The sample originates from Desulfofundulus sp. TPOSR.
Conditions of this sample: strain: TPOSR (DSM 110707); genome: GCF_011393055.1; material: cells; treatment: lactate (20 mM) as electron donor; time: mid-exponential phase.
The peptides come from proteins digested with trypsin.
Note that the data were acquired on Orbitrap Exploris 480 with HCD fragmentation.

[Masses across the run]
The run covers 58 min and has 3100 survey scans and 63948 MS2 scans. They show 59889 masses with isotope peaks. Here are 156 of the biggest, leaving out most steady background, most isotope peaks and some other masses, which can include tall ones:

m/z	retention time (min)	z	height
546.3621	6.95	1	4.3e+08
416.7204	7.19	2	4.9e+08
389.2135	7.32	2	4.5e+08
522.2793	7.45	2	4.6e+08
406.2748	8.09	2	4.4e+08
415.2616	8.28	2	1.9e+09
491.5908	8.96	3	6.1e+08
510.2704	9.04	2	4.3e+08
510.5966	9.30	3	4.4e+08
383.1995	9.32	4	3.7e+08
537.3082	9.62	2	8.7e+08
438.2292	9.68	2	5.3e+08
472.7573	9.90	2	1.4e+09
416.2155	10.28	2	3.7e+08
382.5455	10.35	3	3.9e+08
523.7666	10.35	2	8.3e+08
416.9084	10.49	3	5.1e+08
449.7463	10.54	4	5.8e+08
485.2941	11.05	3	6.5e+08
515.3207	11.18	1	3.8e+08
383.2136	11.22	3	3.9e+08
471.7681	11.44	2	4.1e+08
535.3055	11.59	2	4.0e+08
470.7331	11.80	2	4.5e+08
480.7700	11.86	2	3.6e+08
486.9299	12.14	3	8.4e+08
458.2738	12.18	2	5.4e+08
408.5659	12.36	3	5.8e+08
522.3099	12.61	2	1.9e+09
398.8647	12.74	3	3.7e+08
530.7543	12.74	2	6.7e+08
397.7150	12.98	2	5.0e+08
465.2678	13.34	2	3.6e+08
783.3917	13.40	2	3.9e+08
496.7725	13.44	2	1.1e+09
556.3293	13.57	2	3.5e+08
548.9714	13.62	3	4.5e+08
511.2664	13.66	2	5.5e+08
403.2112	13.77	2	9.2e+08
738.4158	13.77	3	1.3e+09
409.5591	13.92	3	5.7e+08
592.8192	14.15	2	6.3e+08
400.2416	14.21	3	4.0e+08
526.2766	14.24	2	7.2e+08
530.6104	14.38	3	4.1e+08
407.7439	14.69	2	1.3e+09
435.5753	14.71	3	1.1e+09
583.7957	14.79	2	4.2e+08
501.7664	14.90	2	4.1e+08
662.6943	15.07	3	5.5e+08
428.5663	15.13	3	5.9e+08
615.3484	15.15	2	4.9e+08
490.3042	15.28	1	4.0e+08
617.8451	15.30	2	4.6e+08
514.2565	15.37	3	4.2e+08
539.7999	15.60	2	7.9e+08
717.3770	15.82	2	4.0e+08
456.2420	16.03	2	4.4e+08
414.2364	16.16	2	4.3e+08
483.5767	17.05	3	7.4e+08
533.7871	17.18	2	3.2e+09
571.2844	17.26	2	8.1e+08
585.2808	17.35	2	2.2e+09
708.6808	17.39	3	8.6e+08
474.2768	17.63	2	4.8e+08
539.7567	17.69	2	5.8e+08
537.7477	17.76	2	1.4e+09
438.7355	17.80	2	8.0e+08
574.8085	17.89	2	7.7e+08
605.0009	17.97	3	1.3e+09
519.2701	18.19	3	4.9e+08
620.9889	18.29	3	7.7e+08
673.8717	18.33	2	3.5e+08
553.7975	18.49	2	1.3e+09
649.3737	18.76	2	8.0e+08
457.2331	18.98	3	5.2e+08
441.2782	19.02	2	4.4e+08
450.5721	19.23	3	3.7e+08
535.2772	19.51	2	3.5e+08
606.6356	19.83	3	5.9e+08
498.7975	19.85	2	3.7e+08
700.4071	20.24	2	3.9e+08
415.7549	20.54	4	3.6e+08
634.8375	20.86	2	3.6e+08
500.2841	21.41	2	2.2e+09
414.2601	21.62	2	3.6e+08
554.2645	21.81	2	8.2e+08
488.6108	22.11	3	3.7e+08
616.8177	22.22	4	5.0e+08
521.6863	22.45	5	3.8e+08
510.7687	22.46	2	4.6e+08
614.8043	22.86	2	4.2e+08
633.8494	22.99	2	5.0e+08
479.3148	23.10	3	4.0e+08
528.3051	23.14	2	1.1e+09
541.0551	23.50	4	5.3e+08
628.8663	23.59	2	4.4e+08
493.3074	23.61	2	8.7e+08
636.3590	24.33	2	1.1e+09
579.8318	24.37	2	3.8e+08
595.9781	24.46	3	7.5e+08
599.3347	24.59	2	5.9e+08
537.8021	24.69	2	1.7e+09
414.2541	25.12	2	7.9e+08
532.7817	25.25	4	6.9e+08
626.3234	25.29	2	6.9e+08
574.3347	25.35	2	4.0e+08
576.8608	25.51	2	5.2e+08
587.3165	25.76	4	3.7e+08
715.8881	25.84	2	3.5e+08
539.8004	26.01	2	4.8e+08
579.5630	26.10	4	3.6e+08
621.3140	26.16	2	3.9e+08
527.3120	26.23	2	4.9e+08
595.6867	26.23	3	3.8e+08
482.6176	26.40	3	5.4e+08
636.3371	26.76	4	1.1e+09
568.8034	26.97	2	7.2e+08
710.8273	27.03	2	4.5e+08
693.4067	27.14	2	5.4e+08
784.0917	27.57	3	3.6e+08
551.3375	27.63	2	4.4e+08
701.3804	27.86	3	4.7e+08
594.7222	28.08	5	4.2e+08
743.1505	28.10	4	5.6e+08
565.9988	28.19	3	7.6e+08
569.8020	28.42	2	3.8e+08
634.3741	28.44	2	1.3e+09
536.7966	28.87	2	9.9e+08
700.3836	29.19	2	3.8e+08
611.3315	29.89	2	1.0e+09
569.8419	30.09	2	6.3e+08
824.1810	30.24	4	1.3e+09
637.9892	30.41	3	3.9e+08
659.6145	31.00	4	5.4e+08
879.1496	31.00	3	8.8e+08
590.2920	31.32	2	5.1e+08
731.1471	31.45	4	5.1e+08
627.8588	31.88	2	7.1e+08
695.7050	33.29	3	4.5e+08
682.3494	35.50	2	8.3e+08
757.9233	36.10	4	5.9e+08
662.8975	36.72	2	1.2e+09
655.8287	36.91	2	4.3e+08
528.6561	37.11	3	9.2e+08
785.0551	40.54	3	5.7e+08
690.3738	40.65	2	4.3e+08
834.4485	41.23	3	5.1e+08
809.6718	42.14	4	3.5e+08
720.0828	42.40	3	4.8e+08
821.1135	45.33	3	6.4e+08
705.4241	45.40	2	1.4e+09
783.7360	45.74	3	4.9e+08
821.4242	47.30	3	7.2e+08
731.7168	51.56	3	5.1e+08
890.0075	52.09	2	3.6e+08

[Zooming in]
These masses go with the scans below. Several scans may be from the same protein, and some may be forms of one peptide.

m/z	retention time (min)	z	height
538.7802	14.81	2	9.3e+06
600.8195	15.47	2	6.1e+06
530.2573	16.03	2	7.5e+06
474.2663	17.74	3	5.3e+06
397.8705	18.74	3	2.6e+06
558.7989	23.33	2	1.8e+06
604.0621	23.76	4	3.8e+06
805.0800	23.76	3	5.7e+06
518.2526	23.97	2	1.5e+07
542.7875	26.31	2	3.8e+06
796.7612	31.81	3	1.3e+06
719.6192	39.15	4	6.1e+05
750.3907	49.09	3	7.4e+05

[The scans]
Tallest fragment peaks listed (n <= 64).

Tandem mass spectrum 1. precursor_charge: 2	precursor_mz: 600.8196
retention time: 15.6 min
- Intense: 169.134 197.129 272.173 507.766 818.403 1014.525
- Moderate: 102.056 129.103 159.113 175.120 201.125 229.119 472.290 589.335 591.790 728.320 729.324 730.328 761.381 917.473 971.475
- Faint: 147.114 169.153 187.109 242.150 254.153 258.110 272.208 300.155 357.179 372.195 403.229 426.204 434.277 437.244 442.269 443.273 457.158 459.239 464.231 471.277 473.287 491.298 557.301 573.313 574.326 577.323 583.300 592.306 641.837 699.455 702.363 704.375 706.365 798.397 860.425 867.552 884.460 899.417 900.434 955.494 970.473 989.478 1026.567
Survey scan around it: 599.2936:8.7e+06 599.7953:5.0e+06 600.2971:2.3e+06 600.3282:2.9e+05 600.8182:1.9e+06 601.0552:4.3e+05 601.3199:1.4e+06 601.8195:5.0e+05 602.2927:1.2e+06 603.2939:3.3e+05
Peptide: SVPVGGDSVVER [0.99]
What each peak is:
175.120: y1 +R
403.229: y3 +VE
589.335: y5 +SV
761.381: y7 +GD
818.403: y8 +G
917.473: y9 +V
459.239: y9 2+
1014.525: y10 +P
507.766: y10 2+
557.301: y11 2+ +V
187.109: b2 +SV
798.397: b9
159.113: a2
592.306: prec-NH3 2+
169.134: internal-VP-CO
197.129: internal-VP
201.125: internal-VE-CO
229.119: internal-VE
254.153: internal-PVG
102.056: imm. E

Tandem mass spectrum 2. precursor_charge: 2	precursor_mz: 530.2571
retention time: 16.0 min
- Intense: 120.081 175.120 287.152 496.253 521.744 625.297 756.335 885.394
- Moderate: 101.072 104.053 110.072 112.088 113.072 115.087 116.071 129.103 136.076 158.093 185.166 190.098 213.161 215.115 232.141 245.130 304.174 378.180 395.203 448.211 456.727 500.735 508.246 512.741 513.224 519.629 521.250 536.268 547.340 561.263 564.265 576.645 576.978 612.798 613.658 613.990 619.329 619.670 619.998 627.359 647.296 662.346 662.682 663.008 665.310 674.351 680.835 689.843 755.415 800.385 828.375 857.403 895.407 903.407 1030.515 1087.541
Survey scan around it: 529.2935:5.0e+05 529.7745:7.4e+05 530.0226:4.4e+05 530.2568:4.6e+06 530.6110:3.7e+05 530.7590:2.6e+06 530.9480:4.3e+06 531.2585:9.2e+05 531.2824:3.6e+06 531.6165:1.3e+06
Peptide: FRMETYGR [0.99]
What each peak is:
175.120: y1 +R
232.141: y2 +G
395.203: y3 +Y
496.253: y4 +T
625.297: y5 +E
756.335: y6 +M
456.727: y7 2+ +R
304.174: b2 +FR
564.265: b4 +ME
665.310: b5 +T
828.375: b6 +Y
885.394: b7 +G
158.093: y1-NH3
215.115: y2-NH3
378.180: y3-NH3
895.407: y7-NH3
448.211: y7-NH3 2+
287.152: b2-NH3
647.296: b5-H2O
536.268: a4
857.403: a7
521.250: prec-H2O 2+
521.744: prec-NH3 2+
104.053: imm. M
112.088: imm. R-NH3
120.081: imm. F
136.076: imm. Y
Probable co-eluting peptide: VLPGHGPASTIGEEAR (3+), giving b2 213.161, y5 561.263, y6 674.351, y10 1030.515, y11 1087.541

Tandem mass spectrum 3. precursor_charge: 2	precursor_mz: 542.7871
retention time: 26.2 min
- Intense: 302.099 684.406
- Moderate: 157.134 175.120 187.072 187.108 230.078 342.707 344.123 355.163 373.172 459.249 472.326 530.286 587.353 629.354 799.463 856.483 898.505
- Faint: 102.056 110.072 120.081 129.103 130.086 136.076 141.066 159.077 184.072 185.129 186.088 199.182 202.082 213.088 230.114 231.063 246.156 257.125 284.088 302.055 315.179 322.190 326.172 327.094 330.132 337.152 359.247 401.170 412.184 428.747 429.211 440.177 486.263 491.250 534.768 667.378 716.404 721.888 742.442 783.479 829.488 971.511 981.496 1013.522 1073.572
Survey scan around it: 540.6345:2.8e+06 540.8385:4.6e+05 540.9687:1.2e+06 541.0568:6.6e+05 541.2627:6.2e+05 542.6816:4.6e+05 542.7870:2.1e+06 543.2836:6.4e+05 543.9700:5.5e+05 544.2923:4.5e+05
Peptide: ADDVPDLIAR [0.99]
What each peak is:
175.120: y1 +R
246.156: y2 +A
472.326: y4 +LI
587.353: y5 +D
684.406: y6 +P
342.707: y6 2+
783.479: y7 +V
898.505: y8 +D
1013.522: y9 +D
187.072: b2 +AD
302.099: b3 +D
401.170: b4 +V
667.378: y6-NH3
284.088: b3-H2O
159.077: a2
373.172: a4
157.134: internal-IA-CO
185.129: internal-IA
213.088: internal-PD
231.063: internal-DD
326.172: internal-PDL
330.132: internal-DDV

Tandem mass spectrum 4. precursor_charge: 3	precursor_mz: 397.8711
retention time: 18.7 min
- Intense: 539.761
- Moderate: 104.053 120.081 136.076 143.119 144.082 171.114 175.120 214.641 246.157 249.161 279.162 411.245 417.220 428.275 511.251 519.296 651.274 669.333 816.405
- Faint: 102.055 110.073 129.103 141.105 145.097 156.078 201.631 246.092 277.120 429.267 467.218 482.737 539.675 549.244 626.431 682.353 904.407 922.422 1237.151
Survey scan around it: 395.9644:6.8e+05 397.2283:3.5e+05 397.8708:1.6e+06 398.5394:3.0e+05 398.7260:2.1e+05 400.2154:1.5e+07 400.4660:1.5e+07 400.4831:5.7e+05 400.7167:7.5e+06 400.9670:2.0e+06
Peptide: LGGMFEEPRR [0.99]
What each peak is:
175.120: y1 +R
428.275: y3 +PR
214.641: y3 2+
279.162: y4 2+ +E
417.220: y6 2+ +FE
482.737: y7 2+ +M
511.251: y8 2+ +G
539.761: y9 2+ +G
171.114: b2 +LG
411.245: y3-NH3
669.333: y5-NH3
816.405: y6-NH3
143.119: a2
246.092: internal-GGM
277.120: internal-FE
102.055: imm. E
104.053: imm. M
120.081: imm. F

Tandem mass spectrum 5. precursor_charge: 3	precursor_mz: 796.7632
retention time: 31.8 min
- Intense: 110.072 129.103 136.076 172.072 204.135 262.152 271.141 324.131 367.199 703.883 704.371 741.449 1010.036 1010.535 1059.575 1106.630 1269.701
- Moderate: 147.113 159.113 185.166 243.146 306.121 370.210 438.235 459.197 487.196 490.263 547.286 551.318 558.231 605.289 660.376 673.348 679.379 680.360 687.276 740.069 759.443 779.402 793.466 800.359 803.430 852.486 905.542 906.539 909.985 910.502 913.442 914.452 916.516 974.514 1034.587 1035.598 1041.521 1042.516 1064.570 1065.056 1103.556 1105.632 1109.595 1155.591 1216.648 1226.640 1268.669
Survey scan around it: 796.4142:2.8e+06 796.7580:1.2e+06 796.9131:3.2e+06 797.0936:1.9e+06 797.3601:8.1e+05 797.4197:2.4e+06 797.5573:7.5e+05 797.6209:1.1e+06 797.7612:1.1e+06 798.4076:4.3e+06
Peptide: GNVVAEDFRGKEGLLVVDLDSR [0.99]
What each peak is:
262.152: y2 +SR
490.263: y4 +LD
605.289: y5 +D
704.371: y6 +V
803.430: y7 +V
916.516: y8 +L
852.486: y15 2+
909.985: y16 2+ +D
974.514: y17 2+ +E
1010.036: y18 2+ +A
1059.575: y19 2+ +V
172.072: b2 +GN
271.141: b3 +V
370.210: b4 +V
1155.591: b11-H2O
243.146: a3
1010.535: y18 2+ iso1

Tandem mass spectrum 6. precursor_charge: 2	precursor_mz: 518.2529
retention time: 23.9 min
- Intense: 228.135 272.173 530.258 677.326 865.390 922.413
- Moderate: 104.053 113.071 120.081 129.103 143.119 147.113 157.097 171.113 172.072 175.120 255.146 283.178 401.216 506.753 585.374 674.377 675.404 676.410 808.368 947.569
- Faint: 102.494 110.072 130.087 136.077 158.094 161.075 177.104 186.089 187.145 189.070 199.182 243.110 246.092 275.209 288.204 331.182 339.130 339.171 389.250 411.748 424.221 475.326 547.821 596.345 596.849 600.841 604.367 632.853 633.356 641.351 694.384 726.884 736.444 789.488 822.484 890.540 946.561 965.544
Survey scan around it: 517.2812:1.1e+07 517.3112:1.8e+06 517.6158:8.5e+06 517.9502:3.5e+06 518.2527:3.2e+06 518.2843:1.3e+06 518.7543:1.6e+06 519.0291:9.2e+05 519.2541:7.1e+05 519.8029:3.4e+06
Relative to scan 4, the neutral mass is about 156.10 Da lighter. Recurring here: scan 4's b2 and y1. Moved by the same mass, divided by the ion's charge: scan 4's y3 to 272.173 (y2 here), y6 2+ to 339.171 (y5 2+ here).
Peptide: LGGMFEEPR [0.99]
What each peak is:
175.120: y1 +R
272.173: y2 +P
401.216: y3 +E
530.258: y4 +E
677.326: y5 +F
339.171: y5 2+
808.368: y6 +M
865.390: y7 +G
922.413: y8 +G
171.113: b2 +LG
228.135: b3 +G
158.094: y1-NH3
255.146: y2-NH3
143.119: a2
161.075: internal-GM-CO
189.070: internal-GM
246.092: internal-GGM
104.053: imm. M
120.081: imm. F
Probable co-eluting peptide: VGNADFGTLAETVKK (3+), giving y1 147.113, b2 157.097, y2 275.209, y4 475.326, y5 604.367, y6 675.404, y9 946.561

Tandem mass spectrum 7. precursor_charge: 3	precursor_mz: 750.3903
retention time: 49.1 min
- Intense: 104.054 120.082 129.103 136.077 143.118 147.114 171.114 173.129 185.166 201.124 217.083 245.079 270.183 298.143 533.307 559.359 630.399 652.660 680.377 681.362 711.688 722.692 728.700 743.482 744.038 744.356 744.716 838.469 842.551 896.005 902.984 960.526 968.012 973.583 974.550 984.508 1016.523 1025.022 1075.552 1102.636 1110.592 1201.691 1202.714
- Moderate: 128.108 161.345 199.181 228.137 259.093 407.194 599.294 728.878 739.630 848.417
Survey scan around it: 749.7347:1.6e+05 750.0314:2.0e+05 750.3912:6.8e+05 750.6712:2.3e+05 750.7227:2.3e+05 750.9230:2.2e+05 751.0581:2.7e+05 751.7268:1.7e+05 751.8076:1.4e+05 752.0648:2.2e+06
Peptide: VTDEETMEIVEMVLAGKLNK [0.99]
What each peak is:
147.114: y1 +K
559.359: y5
630.399: y6 +A
743.482: y7 +L
842.551: y8 +V
973.583: y9 +M
1102.636: y10 +E
1201.691: y11 +V
838.469: y15 2+
902.984: y16 2+ +E
1025.022: y18 2+ +DE
1075.552: y19 2+ +T
201.124: b2 +VT
129.103: y1-H2O
1016.523: y18-NH3 2+
298.143: b3-H2O
173.129: a2
744.716: prec-NH3 3+
217.083: internal-TD
228.137: internal-LN
245.079: internal-DE
259.093: internal-EE
104.054: imm. M

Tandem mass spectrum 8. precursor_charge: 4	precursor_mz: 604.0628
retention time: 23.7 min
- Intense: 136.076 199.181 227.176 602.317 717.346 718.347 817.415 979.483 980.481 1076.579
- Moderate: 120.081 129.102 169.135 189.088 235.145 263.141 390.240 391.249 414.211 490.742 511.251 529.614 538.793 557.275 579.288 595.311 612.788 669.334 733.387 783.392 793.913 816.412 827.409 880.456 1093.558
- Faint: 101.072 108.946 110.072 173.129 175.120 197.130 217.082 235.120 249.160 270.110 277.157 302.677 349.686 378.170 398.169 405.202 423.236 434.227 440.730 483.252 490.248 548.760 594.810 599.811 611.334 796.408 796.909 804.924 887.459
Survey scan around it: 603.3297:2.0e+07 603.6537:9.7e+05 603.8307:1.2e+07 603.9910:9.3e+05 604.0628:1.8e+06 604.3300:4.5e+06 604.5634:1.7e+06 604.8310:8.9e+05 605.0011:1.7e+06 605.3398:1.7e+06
Peptide: SEKPHFTPGDQLPVFETEKAR [0.99]
What each peak is:
175.120: y1 +R
302.677: y5 2+
733.387: y6 +E
880.456: y7 +F
440.730: y7 2+
1076.579: y9 +PV
538.793: y9 2+
793.913: y14 2+
529.614: y14 3+
217.082: b2 +SE
579.288: b5 +KPH
827.409: b7 +FT
414.211: b7 2+
548.760: b10 2+ +PGD
612.788: b11 2+ +Q
669.334: b12 2+ +L
405.202: b7-H2O 2+
189.088: a2
599.811: prec-NH3 4+
270.110: internal-PGD
378.170: internal-FET
398.169: internal-PGDQ
511.251: internal-PGDQL
101.072: imm. Q
110.072: imm. H
120.081: imm. F
Probable co-eluting peptide: LLYVDPATGEK (2+), giving b2 227.176, b3 390.240, y4 434.227, y6 602.317, y7 717.346, y8 816.412, y9 979.483

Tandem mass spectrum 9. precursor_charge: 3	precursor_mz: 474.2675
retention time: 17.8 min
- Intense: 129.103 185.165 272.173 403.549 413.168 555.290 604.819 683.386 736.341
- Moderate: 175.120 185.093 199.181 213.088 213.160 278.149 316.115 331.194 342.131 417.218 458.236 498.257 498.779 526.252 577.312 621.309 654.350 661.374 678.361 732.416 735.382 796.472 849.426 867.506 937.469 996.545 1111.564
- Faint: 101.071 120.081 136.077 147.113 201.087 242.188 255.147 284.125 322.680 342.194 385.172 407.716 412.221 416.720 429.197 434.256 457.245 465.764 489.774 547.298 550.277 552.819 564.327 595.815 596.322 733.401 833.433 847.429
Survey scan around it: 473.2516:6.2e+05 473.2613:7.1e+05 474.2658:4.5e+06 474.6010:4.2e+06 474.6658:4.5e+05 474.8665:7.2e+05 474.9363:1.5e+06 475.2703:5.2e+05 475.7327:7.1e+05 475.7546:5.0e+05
Peptide: VLS[-18.0106]DEVLKPGEPR [0.35]; else VLSD[-18.0106]EVLKPGEPR [0.30]; else VLSDE[-18.0106]VLKPGEPR [0.25]
Positional isomers that this scan does not fully resolve.
What each peak is for the first candidate:
175.120: y1 +R
272.173: y2 +P
458.236: y4 +GE
555.290: y5 +P
278.149: y5 2+
683.386: y6 +K
342.194: y6 2+
796.472: y7 +L
604.819: y11 2+
403.549: y11 3+
213.160: b2 +VL
526.252: b5 +S[-18.0106]DE
255.147: y2-NH3
595.815: y11-H2O 2+
185.165: a2
498.257: a5
242.188: internal-LK
284.125: internal-PGE
412.221: internal-KPGE
413.168: internal-S[-18.0106]DEV
596.322: y11-H2O 2+ iso1

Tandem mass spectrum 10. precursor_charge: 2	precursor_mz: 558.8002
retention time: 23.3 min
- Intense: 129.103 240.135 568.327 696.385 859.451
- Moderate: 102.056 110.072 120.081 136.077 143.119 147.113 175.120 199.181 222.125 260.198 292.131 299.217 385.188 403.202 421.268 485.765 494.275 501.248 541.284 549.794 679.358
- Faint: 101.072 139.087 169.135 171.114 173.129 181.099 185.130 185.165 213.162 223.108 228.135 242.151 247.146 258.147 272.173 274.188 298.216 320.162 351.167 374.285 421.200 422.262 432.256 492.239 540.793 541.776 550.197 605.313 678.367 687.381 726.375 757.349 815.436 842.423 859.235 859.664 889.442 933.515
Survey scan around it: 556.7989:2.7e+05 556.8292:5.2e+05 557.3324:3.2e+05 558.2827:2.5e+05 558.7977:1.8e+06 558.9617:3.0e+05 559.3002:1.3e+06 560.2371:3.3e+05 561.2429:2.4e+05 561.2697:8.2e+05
Peptide: EKYQFFVR [0.95]
What each peak is:
175.120: y1 +R
274.188: y2 +V
568.327: y4 +FF
696.385: y5 +Q
859.451: y6 +Y
494.275: y7 2+ +K
258.147: b2 +EK
679.358: y5-NH3
842.423: y6-NH3
485.765: y7-NH3 2+
240.135: b2-H2O
403.202: b3-H2O
102.056: a1
549.794: prec-H2O 2+
247.146: internal-FV
292.131: internal-YQ
101.072: imm. Q
120.081: imm. F
136.077: imm. Y

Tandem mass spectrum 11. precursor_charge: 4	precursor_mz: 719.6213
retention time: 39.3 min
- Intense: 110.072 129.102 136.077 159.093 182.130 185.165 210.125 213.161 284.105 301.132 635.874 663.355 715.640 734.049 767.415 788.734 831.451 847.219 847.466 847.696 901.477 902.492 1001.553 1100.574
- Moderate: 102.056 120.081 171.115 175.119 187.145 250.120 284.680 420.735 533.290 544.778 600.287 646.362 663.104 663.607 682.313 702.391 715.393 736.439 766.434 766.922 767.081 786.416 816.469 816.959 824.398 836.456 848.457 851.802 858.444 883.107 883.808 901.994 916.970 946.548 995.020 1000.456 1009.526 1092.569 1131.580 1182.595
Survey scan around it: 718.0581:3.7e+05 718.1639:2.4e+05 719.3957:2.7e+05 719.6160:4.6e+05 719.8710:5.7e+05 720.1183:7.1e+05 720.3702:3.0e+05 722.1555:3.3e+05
Peptide: VLWNYPDWHVELGHQVAGQLNFPR [0.90]
What each peak is:
175.119: y1 +R
210.125: y3 2+ +FP
533.290: y4 +N
646.362: y5 +L
831.451: y7 +GQ
902.492: y8 +A
1001.553: y9 +V
901.477: y16 2+
663.355: y17 3+ +W
1100.574: y19 2+ +PD
734.049: y19 3+
213.161: b2 +VL
185.165: a2
102.056: imm. E
110.072: imm. H
120.081: imm. F
136.077: imm. Y
159.093: imm. W

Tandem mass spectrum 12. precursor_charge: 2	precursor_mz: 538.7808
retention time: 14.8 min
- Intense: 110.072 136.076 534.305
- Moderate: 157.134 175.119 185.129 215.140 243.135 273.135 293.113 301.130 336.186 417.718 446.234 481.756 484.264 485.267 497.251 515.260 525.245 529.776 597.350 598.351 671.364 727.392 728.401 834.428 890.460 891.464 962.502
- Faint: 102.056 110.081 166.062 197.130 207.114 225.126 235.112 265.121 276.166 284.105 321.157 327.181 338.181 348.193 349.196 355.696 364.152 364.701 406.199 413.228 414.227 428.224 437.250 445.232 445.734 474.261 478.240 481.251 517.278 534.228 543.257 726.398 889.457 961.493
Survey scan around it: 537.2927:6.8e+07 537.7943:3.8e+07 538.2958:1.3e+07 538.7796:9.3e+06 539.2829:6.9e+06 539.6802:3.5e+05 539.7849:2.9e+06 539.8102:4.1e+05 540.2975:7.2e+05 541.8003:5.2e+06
Peptide: EIYHPVYR [0.99]
What each peak is:
175.119: y1 +R
338.181: y2 +Y
437.250: y3 +V
534.305: y4 +P
671.364: y5 +H
336.186: y5 2+
834.428: y6 +Y
417.718: y6 2+
474.261: y7 2+ +I
243.135: b2 +EI
406.199: b3 +Y
543.257: b4 +H
321.157: y2-NH3
517.278: y4-NH3
225.126: b2-H2O
525.245: b4-H2O
102.056: a1
215.140: a2
515.260: a4
529.776: prec-H2O 2+
197.130: internal-PV
273.135: internal-YH-CO
301.130: internal-YH
497.251: internal-YHPV
110.072: imm. H
136.076: imm. Y
Probable co-eluting peptide: LAYEIAHTR (2+), giving b2 185.129, y2 276.166, b3 348.193, y3 413.228, y4 484.264, y5 597.350, y7 889.457

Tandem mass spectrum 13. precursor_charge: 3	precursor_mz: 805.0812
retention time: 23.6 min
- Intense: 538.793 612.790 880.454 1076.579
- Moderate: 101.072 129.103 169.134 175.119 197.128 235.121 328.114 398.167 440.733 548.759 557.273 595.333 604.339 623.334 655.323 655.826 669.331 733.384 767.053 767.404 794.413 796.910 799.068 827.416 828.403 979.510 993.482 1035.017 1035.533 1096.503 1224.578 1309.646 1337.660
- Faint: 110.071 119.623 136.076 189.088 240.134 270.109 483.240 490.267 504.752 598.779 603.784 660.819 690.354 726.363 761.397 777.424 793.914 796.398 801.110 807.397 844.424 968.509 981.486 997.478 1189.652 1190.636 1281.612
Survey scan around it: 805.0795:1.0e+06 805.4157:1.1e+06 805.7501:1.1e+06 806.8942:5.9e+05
Same neutral mass as scan 8, in a different charge state and at about the same time. Shared peaks include that scan's b12 2+, y1, y6, y7, y7 2+, y9, y9 2+ and y14 2+.
Peptide: SEKPHFTPGDQLPVFETEKAR [0.99]
What each peak is:
175.119: y1 +R
604.339: y5
733.384: y6 +E
880.454: y7 +F
440.733: y7 2+
979.510: y8 +V
490.267: y8 2+
1076.579: y9 +P
538.793: y9 2+
1189.652: y10 +L
595.333: y10 2+
793.914: y14 2+
844.424: y15 2+ +T
1035.017: y18 2+ +PHF
690.354: y18 3+
726.363: b6
827.416: b7 +T
981.486: b9 +PG
1096.503: b10 +D
548.759: b10 2+
1224.578: b11 +Q
612.790: b11 2+
1337.660: b12 +L
669.331: b12 2+
603.784: b11-H2O 2+
660.819: b12-NH3 2+
189.088: a2
799.068: prec-H2O 3+
169.134: internal-PV-CO
197.128: internal-PV
235.121: internal-PH
270.109: internal-PGD
398.167: internal-PGDQ
483.240: internal-PHFT
101.072: imm. Q
110.071: imm. H
794.413: y14 2+ iso1

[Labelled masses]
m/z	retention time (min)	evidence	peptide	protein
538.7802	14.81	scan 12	EIYHPVYR	Fe-S oxidoreductase (A0A1M6CWW4)
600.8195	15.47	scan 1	SVPVGGDSVVER	N-methylhydantoinase A/oxoprolinase/acetone carboxylase, beta subunit (A0A1M6BMS4)
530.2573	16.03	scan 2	FRMETYGR	Fe-S oxidoreductase (A0A1M6CWW4)
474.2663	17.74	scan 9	VLS[-18.0106]DEVLKPGEPR (site uncertain)	Fe-S oxidoreductase (A0A1M6CWW4)
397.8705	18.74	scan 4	LGGMFEEPRR	Fe-S oxidoreductase (A0A1M6CWW4)
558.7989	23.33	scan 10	EKYQFFVR	N-methylhydantoinase A/oxoprolinase/acetone carboxylase, beta subunit (A0A1M6BMS4)
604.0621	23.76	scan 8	SEKPHFTPGDQLPVFETEKAR	Predicted amidohydrolase (A0A1M6J4A2)
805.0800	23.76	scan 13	SEKPHFTPGDQLPVFETEKAR	Predicted amidohydrolase (A0A1M6J4A2)
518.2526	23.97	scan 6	LGGMFEEPR	Fe-S oxidoreductase (A0A1M6CWW4)
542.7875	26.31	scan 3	ADDVPDLIAR	argB
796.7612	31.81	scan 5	GNVVAEDFRGKEGLLVVDLDSR	Predicted amidohydrolase (A0A1M6J4A2)
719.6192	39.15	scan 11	VLWNYPDWHVELGHQVAGQLNFPR	N-methylhydantoinase A/oxoprolinase/acetone carboxylase, beta subunit (A0A1M6BMS4)
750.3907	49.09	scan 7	VTDEETMEIVEMVLAGKLNK	argB

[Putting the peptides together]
- Scans 1, 10 and 11: 3 peptides of N-methylhydantoinase A/oxoprolinase/acetone carboxylase, beta subunit (SAMN02745219_00450, A0A1M6BMS4, Desulfofundulus thermosubterraneus). These scans cover residues 155-178, 191-198 and 300-311 of its 560 residues.
- Scans 2, 4, 6, 9 and 12: 5 peptides of Fe-S oxidoreductase (SAMN02745219_00785, A0A1M6CWW4, Desulfofundulus thermosubterraneus). These scans cover residues 15-27, 78-85, 357-366 and 405-412 of its 463 residues.
- Scans 3 and 7: 2 peptides of Acetylglutamate kinase (argB, A0A1M6J1V5, Desulfofundulus thermosubterraneus). These scans cover residues 87-106 and 234-243 of its 295 residues.
- Scans 5, 8 and 13: 2 peptides of Predicted amidohydrolase (SAMN02745219_02500, A0A1M6J4A2, Desulfofundulus thermosubterraneus). These scans cover residues 118-138 and 222-243 of its 280 residues.